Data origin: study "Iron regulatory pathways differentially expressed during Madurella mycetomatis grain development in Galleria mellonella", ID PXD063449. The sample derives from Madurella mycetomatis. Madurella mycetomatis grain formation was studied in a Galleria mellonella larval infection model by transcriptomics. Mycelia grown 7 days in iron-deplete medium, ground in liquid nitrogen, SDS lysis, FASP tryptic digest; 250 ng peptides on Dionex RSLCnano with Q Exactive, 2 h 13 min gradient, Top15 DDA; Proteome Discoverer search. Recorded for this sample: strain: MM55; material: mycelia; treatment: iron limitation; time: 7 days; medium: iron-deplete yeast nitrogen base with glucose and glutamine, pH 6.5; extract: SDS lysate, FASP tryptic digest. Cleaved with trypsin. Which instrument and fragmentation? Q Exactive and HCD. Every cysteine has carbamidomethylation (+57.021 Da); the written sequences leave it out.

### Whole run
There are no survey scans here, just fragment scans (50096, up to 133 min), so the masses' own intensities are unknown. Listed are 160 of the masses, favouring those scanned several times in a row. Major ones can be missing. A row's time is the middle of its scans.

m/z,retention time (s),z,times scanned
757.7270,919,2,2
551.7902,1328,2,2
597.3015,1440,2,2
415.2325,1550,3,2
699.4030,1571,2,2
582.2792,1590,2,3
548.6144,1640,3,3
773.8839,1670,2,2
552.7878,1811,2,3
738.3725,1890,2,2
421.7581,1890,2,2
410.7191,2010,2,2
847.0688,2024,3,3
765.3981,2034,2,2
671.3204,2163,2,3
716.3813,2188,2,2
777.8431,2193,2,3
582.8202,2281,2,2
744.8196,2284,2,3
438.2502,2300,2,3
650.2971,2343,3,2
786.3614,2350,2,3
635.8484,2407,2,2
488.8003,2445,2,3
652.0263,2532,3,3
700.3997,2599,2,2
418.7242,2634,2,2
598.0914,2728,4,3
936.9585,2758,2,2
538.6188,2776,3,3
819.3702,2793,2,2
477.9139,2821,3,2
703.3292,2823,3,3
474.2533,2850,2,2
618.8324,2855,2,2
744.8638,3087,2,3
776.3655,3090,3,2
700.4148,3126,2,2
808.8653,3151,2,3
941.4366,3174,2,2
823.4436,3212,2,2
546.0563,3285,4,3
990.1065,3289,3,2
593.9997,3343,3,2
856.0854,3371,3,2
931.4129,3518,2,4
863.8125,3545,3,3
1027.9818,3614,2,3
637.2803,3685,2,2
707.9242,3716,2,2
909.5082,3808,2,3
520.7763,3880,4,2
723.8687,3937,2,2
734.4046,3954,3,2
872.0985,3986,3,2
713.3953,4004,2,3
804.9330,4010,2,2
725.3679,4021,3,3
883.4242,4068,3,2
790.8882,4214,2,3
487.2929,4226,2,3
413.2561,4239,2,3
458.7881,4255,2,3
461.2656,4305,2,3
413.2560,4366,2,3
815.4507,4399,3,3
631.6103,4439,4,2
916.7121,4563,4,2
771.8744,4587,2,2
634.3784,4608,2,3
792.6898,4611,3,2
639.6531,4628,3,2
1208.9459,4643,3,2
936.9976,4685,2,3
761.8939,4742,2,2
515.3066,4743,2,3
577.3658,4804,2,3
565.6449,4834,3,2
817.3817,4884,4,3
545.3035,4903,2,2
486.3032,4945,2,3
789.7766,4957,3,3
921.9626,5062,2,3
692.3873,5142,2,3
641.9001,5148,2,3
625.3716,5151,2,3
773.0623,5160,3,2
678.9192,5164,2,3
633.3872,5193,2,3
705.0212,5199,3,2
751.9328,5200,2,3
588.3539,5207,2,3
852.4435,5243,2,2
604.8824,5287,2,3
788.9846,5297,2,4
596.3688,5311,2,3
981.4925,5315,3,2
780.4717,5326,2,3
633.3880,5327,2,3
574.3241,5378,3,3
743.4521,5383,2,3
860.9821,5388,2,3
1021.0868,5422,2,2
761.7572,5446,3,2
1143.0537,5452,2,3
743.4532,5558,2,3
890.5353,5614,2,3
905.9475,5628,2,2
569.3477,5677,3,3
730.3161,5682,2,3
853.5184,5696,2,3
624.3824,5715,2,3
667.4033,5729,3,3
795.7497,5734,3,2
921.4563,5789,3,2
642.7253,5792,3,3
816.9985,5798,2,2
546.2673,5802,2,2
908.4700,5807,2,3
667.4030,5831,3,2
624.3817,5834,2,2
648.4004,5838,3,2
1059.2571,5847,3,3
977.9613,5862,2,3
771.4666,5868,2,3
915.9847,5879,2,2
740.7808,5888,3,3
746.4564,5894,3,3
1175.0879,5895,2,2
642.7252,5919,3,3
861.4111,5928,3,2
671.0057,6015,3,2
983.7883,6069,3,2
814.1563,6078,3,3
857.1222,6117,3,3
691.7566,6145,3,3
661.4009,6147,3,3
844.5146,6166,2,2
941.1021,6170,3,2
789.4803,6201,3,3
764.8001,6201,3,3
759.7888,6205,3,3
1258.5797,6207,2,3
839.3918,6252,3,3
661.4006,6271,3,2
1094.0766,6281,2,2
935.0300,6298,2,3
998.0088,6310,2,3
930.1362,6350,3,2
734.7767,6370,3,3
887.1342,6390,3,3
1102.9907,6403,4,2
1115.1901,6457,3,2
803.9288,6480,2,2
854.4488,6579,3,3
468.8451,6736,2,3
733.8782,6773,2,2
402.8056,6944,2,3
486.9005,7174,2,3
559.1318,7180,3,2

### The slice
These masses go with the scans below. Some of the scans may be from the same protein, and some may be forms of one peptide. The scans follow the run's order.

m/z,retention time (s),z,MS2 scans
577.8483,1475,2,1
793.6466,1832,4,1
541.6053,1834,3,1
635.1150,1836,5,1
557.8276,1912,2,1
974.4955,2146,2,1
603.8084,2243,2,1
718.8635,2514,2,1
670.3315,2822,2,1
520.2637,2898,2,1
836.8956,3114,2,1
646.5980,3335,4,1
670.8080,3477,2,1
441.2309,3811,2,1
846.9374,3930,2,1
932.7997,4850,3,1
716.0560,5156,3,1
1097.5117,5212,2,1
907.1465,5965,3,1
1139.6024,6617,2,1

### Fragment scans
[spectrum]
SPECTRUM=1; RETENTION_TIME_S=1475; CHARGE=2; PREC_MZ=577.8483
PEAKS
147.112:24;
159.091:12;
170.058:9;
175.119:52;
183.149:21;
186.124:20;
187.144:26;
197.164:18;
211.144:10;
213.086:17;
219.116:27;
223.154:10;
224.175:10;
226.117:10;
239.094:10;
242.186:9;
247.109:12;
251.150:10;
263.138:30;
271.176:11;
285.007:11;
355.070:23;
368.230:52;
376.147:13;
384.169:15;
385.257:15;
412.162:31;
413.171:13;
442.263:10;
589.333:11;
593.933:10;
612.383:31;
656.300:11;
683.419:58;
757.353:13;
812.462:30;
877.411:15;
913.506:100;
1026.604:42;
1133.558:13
Proposed sequence: KLTEAGGIPIR [confident, 99%]
Source protein: Phosphoribosylformylglycinamidine synthase (MMYC01_209723, A0A175VPN0)
Peak assignments: y1 at 175.119; y3 at 385.257; y6 at 612.383; y7 at 683.419; y8 at 812.462; y9 at 913.506; y10 at 1026.604; b2 at 242.186; y2-NH3 at 271.176; y3-NH3 at 368.230; b2-H2O at 224.175; internal IP-CO at 183.149; internal IP at 211.144

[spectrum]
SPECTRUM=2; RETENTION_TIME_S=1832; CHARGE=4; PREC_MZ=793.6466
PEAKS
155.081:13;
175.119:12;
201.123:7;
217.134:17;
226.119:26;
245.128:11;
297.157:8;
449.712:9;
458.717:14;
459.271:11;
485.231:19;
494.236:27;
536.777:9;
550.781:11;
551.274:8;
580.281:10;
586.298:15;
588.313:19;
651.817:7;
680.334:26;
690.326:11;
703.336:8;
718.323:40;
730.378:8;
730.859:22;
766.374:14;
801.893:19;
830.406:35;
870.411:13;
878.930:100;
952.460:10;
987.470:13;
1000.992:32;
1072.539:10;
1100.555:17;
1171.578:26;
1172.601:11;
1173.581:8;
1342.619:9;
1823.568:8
Proposed sequence: VETHNHPTAIAPFPGAATGSGGEIRDEGAVGR [confident, 99%]
Source protein: Phosphoribosylformylglycinamidine synthase (MMYC01_209723, A0A175VPN0)
Peak assignments: y1 at 175.119; y5 at 459.271; y6 at 588.313; y7 at 703.336; y13(2+) at 651.817; y14(2+) at 680.334; y15(2+) at 730.859; y16(2+) at 766.374; y17(2+) at 801.893; y18(2+) at 830.406; y19(2+) at 878.930; y20(2+) at 952.460; y21(2+) at 1000.992; b6 at 718.323; b8(2+) at 458.717; b9 at 987.470; b9(2+) at 494.236; b10 at 1100.555; b10(2+) at 550.781; b11 at 1171.578; b11(2+) at 586.298; y14-NH3 at 1342.619; y19-NH3(2+) at 870.411; b8-H2O(2+) at 449.712; b9-H2O(2+) at 485.231; a2 at 201.123; internal PG at 155.081; internal PF-CO at 217.134; internal PGA at 226.119; internal PF at 245.128; internal PGAA at 297.157

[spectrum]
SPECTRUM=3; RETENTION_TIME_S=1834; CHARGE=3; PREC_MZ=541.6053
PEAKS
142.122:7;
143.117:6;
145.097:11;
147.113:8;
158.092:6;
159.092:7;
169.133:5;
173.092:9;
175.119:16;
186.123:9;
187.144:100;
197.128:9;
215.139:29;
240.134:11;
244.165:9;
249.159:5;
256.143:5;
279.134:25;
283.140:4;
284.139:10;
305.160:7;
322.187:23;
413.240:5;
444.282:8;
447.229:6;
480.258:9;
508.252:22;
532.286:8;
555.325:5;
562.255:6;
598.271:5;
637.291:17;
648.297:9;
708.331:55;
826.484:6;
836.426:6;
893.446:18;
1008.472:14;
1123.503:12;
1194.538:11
Proposed sequence: TLLTADDGKAEGEFR [confident, 99%]
Source protein: Phosphoribosylformylglycinamidine synthase (MMYC01_209723, A0A175VPN0)
Peak assignments: y1 at 175.119; y2 at 322.187; y4 at 508.252; y5 at 637.291; y6 at 708.331; y7 at 836.426; y8 at 893.446; y8(2+) at 447.229; y9 at 1008.472; y10 at 1123.503; y10(2+) at 562.255; y11 at 1194.538; y12(2+) at 648.297; b2 at 215.139; y1-NH3 at 158.092; y2-NH3 at 305.160; b2-H2O at 197.128; a2 at 187.144; internal TA-CO at 145.097; internal TA at 173.092; internal GK at 186.123

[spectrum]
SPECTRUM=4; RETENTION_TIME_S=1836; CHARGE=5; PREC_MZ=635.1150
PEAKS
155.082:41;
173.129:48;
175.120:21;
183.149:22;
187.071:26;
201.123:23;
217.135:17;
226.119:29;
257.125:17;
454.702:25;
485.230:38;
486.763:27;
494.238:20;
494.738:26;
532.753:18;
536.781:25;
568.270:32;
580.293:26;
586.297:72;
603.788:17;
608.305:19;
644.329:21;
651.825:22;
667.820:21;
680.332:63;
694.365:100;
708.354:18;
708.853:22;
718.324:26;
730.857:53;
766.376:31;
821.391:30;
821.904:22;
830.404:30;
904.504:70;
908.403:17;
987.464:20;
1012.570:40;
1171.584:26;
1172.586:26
The same neutral mass as scan 2, at another charge and at about the same time. The peaks in common include scan 2's b11, b11(2+), y1, y13(2+), y14(2+), y15(2+), y16(2+) and y18(2+).
Proposed sequence: VETHNHPTAIAPFPGAATGSGGEIRDEGAVGR [probable, 90%]
Source protein: Phosphoribosylformylglycinamidine synthase (MMYC01_209723, A0A175VPN0)
Peak assignments: y1 at 175.120; y9(2+) at 486.763; y12(2+) at 608.305; y13(2+) at 651.825; y14(2+) at 680.332; y15(2+) at 730.857; y16(2+) at 766.376; y18(2+) at 830.404; b6 at 718.324; b9 at 987.464; b9(2+) at 494.238; b11 at 1171.584; b11(2+) at 586.297; b13(2+) at 708.354; y18-H2O(2+) at 821.391; b9-H2O(2+) at 485.230; a2 at 201.123; internal PG at 155.082; internal GE at 187.071; internal PGA at 226.119; b13(2+)+i at 708.853; b11+i at 1172.586

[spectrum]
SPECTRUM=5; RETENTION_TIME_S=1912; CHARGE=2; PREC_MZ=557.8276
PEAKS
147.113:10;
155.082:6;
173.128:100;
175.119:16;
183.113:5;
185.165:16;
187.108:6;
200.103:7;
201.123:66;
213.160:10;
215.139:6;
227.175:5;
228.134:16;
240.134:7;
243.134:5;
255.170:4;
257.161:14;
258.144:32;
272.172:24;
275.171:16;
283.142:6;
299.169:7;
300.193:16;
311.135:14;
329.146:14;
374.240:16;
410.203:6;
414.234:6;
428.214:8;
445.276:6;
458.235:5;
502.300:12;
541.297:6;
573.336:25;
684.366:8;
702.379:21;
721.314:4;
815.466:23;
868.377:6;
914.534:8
Proposed sequence: SLVLEAGAVQK [confident, 99%]
Source protein: Vacuolar protein 8 (MMYC01_200683, A0A175WDJ1)
Peak assignments: y1 at 147.113; y2 at 275.171; y3 at 374.240; y4 at 445.276; y5 at 502.300; y6 at 573.336; y7 at 702.379; y8 at 815.466; y9 at 914.534; b2 at 201.123; b3 at 300.193; y2-H2O at 257.161; y2-NH3 at 258.144; y7-H2O at 684.366; b2-H2O at 183.113; a2 at 173.128; internal LV-CO at 185.165; internal AGA at 200.103; internal LV at 213.160; internal LE-CO at 215.139; internal VQ at 228.134; internal LE at 243.134; internal AVQ at 299.169; internal EAGA at 329.146

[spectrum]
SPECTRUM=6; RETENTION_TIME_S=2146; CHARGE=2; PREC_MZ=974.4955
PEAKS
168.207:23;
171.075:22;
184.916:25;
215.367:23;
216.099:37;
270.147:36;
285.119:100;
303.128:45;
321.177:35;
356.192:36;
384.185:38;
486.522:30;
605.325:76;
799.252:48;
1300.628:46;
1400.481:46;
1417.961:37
Proposed sequence: SQSVEVQGNSAAALGNLSSK with an M+1 precursor [possible, 60%]
Source protein: Vacuolar protein 8 (MMYC01_200683, A0A175WDJ1), if the peptide is right
Peak assignments: y3 at 321.177; y6 at 605.325; b2 at 216.099; b3 at 303.128; y14-NH3 at 1300.628; b3-H2O at 285.119; b4-H2O at 384.185; internal ALGN at 356.192

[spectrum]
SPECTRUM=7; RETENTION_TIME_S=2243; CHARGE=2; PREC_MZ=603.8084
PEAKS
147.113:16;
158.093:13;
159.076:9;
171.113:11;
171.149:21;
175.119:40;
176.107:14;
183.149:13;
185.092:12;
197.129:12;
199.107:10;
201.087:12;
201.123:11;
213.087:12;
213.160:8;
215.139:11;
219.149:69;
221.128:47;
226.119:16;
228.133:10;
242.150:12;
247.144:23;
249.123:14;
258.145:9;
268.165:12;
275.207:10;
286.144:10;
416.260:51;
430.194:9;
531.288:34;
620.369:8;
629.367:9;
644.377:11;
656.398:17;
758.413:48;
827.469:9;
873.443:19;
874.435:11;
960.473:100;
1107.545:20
Proposed sequence: VFSDNIDLQR [confident, 99%]
Source protein: Vacuolar protein 8 (MMYC01_200683, A0A175WDJ1)
Peak assignments: y1 at 175.119; y3 at 416.260; y4 at 531.288; y5 at 644.377; y6 at 758.413; y7 at 873.443; y8 at 960.473; y9 at 1107.545; b2 at 247.144; y1-NH3 at 158.093; a2 at 219.149; internal NI at 228.133; internal LQ at 242.150; internal SDNI at 430.194

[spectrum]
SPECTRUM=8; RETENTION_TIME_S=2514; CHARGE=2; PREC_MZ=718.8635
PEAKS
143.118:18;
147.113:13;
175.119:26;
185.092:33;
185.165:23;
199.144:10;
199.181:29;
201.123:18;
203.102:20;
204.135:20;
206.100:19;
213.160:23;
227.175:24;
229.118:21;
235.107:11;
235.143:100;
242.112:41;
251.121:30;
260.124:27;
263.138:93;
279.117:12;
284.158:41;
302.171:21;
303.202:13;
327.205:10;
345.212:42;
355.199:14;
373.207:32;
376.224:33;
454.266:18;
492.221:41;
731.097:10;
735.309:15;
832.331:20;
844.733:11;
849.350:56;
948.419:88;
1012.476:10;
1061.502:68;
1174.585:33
Proposed sequence: YVILVNNEGMER [confident, 99%]
Source protein: Phosphoribosylformylglycinamidine synthase (MMYC01_209723, A0A175VPN0)
Peak assignments: y1 at 175.119; y4 at 492.221; y6 at 735.309; y7 at 849.350; y8 at 948.419; y9 at 1061.502; y10 at 1174.585; b2 at 263.138; b3 at 376.224; y7-NH3 at 832.331; a2 at 235.143; internal VI-CO at 185.165; internal IL-CO at 199.181; internal VI at 213.160; internal IL at 227.175; internal LVN at 327.205

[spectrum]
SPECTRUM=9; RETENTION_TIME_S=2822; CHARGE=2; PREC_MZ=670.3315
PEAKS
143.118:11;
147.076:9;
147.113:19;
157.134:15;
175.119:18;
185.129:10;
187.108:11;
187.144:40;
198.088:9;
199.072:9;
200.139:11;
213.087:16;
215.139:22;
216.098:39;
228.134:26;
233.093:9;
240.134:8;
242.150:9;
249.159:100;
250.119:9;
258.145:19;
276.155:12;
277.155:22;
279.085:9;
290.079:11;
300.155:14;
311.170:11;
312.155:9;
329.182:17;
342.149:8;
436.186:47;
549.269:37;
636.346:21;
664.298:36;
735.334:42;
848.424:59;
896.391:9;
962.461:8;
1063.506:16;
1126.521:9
Proposed sequence: not identified

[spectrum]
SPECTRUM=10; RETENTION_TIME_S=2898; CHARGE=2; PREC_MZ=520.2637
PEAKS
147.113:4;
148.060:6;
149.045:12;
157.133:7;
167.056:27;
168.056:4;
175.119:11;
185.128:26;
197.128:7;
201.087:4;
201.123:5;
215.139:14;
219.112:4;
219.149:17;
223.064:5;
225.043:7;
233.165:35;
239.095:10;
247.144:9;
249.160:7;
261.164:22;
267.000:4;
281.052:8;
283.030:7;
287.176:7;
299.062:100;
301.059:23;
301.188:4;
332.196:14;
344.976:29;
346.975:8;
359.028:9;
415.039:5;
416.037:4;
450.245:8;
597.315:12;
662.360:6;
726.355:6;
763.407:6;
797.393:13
Proposed sequence: ELAEFFQR [probable, 90%]
Source protein: Phosphoribosylformylglycinamidine synthase (MMYC01_209723, A0A175VPN0)
Peak assignments: y1 at 175.119; y3 at 450.245; y4 at 597.315; y5 at 726.355; y6 at 797.393; a2 at 215.139

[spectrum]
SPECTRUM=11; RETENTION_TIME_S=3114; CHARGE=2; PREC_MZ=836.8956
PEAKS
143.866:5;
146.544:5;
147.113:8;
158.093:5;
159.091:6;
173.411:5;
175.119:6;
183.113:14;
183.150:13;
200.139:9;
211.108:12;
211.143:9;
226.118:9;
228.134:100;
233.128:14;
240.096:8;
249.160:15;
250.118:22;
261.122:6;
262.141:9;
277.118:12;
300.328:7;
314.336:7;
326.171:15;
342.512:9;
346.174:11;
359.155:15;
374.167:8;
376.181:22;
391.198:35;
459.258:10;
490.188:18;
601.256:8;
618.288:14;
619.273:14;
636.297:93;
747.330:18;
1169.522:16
Proposed sequence: INYIEFEQPYNDK [confident, 99%]
Source protein: Phosphoribosylformylglycinamidine synthase (MMYC01_209723, A0A175VPN0)
Peak assignments: y1 at 147.113; y2 at 262.141; y3 at 376.181; y5 at 636.297; y9 at 1169.522; b2 at 228.134; b3 at 391.198; y3-NH3 at 359.155; y5-H2O at 618.288; y5-NH3 at 619.273; y6-NH3 at 747.330; b2-NH3 at 211.108; b3-NH3 at 374.167; a2 at 200.139; internal QP at 226.118; internal PY-CO at 233.128; internal PY at 261.122; internal EF at 277.118

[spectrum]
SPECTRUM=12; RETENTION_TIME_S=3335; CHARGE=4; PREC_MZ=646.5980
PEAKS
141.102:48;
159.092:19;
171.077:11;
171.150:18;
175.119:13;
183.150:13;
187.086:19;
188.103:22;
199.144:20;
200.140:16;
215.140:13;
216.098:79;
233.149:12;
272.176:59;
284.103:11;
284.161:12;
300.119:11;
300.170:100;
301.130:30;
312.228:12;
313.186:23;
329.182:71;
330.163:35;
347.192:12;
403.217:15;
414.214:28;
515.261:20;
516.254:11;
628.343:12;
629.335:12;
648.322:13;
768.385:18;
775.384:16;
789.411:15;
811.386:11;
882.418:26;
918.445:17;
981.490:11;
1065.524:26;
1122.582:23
Proposed sequence: LAQLLPLPSDPGASTPHLTHTGFGR [possible, 60%]
Source protein: Phosphoribosylformylglycinamidine synthase (MMYC01_209723, A0A175VPN0), if the peptide is right
Peak assignments: y1 at 175.119; y7 at 775.384; y10 at 1122.582; y15(2+) at 768.385; b3 at 313.186

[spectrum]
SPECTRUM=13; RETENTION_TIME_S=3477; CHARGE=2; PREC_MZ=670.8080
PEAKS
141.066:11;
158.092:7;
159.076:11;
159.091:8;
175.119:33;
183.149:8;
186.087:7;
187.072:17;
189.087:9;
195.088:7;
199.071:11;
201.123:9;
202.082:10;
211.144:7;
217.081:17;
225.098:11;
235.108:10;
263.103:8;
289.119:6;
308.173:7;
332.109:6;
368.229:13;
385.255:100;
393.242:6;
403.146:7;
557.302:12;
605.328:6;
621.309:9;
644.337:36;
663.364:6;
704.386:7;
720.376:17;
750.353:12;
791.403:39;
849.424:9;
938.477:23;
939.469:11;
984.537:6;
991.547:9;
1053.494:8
Proposed sequence: ADTDFFSGDPLR [confident, 99%]
Source protein: Vacuolar protein 8 (MMYC01_200683, A0A175WDJ1)
Peak assignments: y1 at 175.119; y3 at 385.255; y5 at 557.302; y6 at 644.337; y7 at 791.403; y8 at 938.477; y9 at 1053.494; b2 at 187.072; b4 at 403.146; y1-NH3 at 158.092; y3-NH3 at 368.229; a2 at 159.076; internal PL-CO at 183.149; internal DT-CO at 189.087; internal DT-H2O at 199.071; internal PL at 211.144; internal DT at 217.081; internal FS at 235.108; internal DF at 263.103; internal DTD at 332.109

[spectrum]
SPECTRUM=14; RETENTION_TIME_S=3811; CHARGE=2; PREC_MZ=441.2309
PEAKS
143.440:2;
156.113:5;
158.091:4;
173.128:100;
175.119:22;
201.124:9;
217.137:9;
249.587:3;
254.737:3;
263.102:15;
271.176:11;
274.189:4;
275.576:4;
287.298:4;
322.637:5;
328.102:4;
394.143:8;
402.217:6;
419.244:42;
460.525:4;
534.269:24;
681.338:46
Proposed sequence: SLFDMIR [confident, 99%]
Source protein: Phosphoribosylformylglycinamidine synthase (MMYC01_209723, A0A175VPN0)
Peak assignments: y1 at 175.119; y3 at 419.244; y4 at 534.269; y5 at 681.338; b2 at 201.124; y1-NH3 at 158.091; y2-NH3 at 271.176; y3-NH3 at 402.217; a2 at 173.128; internal FD at 263.102; internal FDM at 394.143

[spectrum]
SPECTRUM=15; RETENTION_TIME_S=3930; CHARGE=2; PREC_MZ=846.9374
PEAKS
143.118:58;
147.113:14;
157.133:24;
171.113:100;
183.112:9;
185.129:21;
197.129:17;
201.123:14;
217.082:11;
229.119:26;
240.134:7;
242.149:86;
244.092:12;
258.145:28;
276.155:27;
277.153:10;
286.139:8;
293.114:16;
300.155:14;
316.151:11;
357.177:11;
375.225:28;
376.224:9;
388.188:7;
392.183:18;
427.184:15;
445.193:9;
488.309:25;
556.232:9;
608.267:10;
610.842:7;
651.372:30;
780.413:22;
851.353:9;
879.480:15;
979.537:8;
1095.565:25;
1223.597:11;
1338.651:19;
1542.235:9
Proposed sequence: GLALDQSEVEYLVEK [confident, 99%]
Source protein: Phosphoribosylformylglycinamidine synthase (MMYC01_209723, A0A175VPN0)
Peak assignments: y1 at 147.113; y2 at 276.155; y3 at 375.225; y4 at 488.309; y5 at 651.372; y6 at 780.413; y7 at 879.480; y9 at 1095.565; y11 at 1338.651; b2 at 171.113; b3 at 242.149; y2-H2O at 258.145; a2 at 143.118; internal LA-CO at 157.133; internal LA at 185.129; internal LD-CO at 201.123; internal SE at 217.082; internal LD at 229.119; internal DQ at 244.092; internal YL at 277.153; internal EY at 293.114; internal ALD at 300.155; internal SEV at 316.151; internal LDQ at 357.177; internal YLV at 376.224; internal VEY at 392.183; internal SEVE at 445.193

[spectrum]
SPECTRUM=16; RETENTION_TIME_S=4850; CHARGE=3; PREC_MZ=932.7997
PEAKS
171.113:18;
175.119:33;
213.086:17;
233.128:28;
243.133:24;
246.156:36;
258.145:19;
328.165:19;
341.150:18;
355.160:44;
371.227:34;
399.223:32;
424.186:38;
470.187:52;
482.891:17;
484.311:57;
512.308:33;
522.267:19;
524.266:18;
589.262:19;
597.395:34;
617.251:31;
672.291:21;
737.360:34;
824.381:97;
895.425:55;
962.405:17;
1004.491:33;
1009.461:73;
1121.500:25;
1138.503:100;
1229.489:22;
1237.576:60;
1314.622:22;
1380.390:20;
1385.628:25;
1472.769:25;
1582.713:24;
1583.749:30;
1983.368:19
Proposed sequence: LKELIPGAEDFPTFVENASSQFEAR with an M+1 precursor [confident, 99%]
Source protein: Phosphoribosylformylglycinamidine synthase (MMYC01_209723, A0A175VPN0)
Peak assignments: y1 at 175.119; y2 at 246.156; y4 at 522.267; y6 at 737.360; y7 at 824.381; y8 at 895.425; y9 at 1009.461; y10 at 1138.503; y11 at 1237.576; b3 at 371.227; b4 at 484.311; b5 at 597.395; y10-NH3 at 1121.500; internal EL at 243.133; internal KE at 258.145; internal PGAE at 355.160; internal PGAED at 470.187; internal PGAEDF at 617.251

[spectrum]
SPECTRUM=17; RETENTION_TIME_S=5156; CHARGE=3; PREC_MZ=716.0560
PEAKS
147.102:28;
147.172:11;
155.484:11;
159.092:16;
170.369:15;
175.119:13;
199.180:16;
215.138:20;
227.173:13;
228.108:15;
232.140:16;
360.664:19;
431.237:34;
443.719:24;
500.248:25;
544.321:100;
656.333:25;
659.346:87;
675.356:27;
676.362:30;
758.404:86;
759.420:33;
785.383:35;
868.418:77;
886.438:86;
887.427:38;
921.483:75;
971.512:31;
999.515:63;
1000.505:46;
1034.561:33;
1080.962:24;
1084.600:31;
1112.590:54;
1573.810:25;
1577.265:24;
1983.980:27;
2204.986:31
Proposed sequence: RVEDVGETILLYVDLAQGR [confident, 99%]
Source protein: Phosphoribosylformylglycinamidine synthase (MMYC01_209723, A0A175VPN0)
Peak assignments: y1 at 175.119; y2 at 232.140; y4 at 431.237; y5 at 544.321; y6 at 659.346; y7 at 758.404; y8 at 921.483; y9 at 1034.561; b4 at 500.248; b6 at 656.333; b7 at 785.383; b8 at 886.438; b8(2+) at 443.719; b9 at 999.515; b10 at 1112.590; b8-H2O at 868.418; a9 at 971.512; a10 at 1084.600; internal TI at 215.138

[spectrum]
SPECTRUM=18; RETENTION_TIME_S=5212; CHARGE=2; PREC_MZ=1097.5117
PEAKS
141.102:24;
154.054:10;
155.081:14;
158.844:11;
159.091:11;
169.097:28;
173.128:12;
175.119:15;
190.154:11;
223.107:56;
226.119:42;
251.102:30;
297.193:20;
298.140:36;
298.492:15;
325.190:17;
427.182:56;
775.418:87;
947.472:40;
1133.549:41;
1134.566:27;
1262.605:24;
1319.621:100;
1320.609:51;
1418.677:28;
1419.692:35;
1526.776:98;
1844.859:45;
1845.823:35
Proposed sequence: SYVPAEEVGEWGDFGPWLR [confident, 99%]
Source protein: Phosphoribosylformylglycinamidine synthase (MMYC01_209723, A0A175VPN0)
Peak assignments: y1 at 175.119; y6 at 775.418; y8 at 947.472; y9 at 1133.549; y10 at 1262.605; y11 at 1319.621; y12 at 1418.677; y16 at 1844.859; b2 at 251.102; a2 at 223.107; internal PA-CO at 141.102; internal GP at 155.081; internal PA at 169.097; internal PAE at 298.140; internal PAEE at 427.182; Imm-W at 159.091; y12+i at 1419.692

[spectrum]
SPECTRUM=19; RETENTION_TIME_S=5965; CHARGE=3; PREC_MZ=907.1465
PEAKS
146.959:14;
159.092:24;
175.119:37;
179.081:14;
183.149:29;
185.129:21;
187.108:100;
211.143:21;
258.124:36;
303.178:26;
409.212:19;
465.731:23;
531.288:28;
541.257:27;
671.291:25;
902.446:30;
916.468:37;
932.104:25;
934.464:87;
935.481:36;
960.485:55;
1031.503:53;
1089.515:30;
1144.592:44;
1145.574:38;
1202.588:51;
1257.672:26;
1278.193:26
Proposed sequence: AVDRYTLDPILFLLENSDIEVQR [probable, 90%]
Source protein: Vacuolar protein 8 (MMYC01_200683, A0A175WDJ1)
Peak assignments: y1 at 175.119; y2 at 303.178; y4 at 531.288; y8 at 960.485; y9 at 1089.515; y10 at 1202.588; b8 at 934.464; b9 at 1031.503; b10 at 1144.592; b11 at 1257.672; b8-H2O at 916.468; internal PI-CO at 183.149; internal PI at 211.143

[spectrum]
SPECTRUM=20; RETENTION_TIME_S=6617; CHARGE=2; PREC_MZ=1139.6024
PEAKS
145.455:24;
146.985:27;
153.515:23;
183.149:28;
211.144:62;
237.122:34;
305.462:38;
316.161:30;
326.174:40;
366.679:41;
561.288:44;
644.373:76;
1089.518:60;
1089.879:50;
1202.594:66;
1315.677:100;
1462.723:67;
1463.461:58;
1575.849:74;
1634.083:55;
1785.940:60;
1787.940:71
Proposed sequence: YTLDPILFLLENSDIEVQR [probable, 90%]
Source protein: Vacuolar protein 8 (MMYC01_200683, A0A175WDJ1)
Peak assignments: y5 at 644.373; y9 at 1089.518; y10 at 1202.594; y11 at 1315.677; y13 at 1575.849; y15 at 1785.940; a2 at 237.122; internal PI-CO at 183.149; internal PI at 211.144

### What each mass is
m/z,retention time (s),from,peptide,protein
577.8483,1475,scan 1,KLTEAGGIPIR,Phosphoribosylformylglycinamidine synthase (A0A175VPN0)
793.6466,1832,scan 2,VETHNHPTAIAPFPGAATGSGGEIRDEGAVGR,Phosphoribosylformylglycinamidine synthase (A0A175VPN0)
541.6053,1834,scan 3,TLLTADDGKAEGEFR,Phosphoribosylformylglycinamidine synthase (A0A175VPN0)
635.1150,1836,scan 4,VETHNHPTAIAPFPGAATGSGGEIRDEGAVGR,Phosphoribosylformylglycinamidine synthase (A0A175VPN0)
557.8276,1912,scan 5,SLVLEAGAVQK,Vacuolar protein 8 (A0A175WDJ1)
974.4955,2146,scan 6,SQSVEVQGNSAAALGNLSSK with an M+1 precursor (uncertain),"Vacuolar protein 8 (A0A175WDJ1), if the peptide is right"
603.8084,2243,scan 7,VFSDNIDLQR,Vacuolar protein 8 (A0A175WDJ1)
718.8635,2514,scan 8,YVILVNNEGMER,Phosphoribosylformylglycinamidine synthase (A0A175VPN0)
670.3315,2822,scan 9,unknown,-
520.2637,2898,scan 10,ELAEFFQR,Phosphoribosylformylglycinamidine synthase (A0A175VPN0)
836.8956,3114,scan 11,INYIEFEQPYNDK,Phosphoribosylformylglycinamidine synthase (A0A175VPN0)
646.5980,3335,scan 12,LAQLLPLPSDPGASTPHLTHTGFGR (uncertain),"Phosphoribosylformylglycinamidine synthase (A0A175VPN0), if the peptide is right"
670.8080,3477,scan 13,ADTDFFSGDPLR,Vacuolar protein 8 (A0A175WDJ1)
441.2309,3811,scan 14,SLFDMIR,Phosphoribosylformylglycinamidine synthase (A0A175VPN0)
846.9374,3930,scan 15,GLALDQSEVEYLVEK,Phosphoribosylformylglycinamidine synthase (A0A175VPN0)
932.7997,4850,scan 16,LKELIPGAEDFPTFVENASSQFEAR with an M+1 precursor,Phosphoribosylformylglycinamidine synthase (A0A175VPN0)
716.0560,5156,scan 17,RVEDVGETILLYVDLAQGR,Phosphoribosylformylglycinamidine synthase (A0A175VPN0)
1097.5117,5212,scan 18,SYVPAEEVGEWGDFGPWLR,Phosphoribosylformylglycinamidine synthase (A0A175VPN0)
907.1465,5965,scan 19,AVDRYTLDPILFLLENSDIEVQR,Vacuolar protein 8 (A0A175WDJ1)
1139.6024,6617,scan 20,YTLDPILFLLENSDIEVQR,Vacuolar protein 8 (A0A175WDJ1)

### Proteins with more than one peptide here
- Scans 1, 2, 3, 4, 8, 10, 11, 14, 15, 16, 17 and 18: 11 peptides of Phosphoribosylformylglycinamidine synthase (MMYC01_209723, A0A175VPN0). These scans cover residues 117-129, 188-202, 245-251, 302-333, 400-414, 562-573, 861-879, 1175-1182, 1200-1224, 1270-1280 and 1330-1348 of its 1358 residues. Scan 12 may belong here too.
- Scans 5, 7, 13, 19 and 20: 5 peptides of Vacuolar protein 8 (MMYC01_200683, A0A175WDJ1). These scans cover residues 41-52, 58-67, 83-105 and 372-382 of its 559 residues. Scan 6 may belong here too.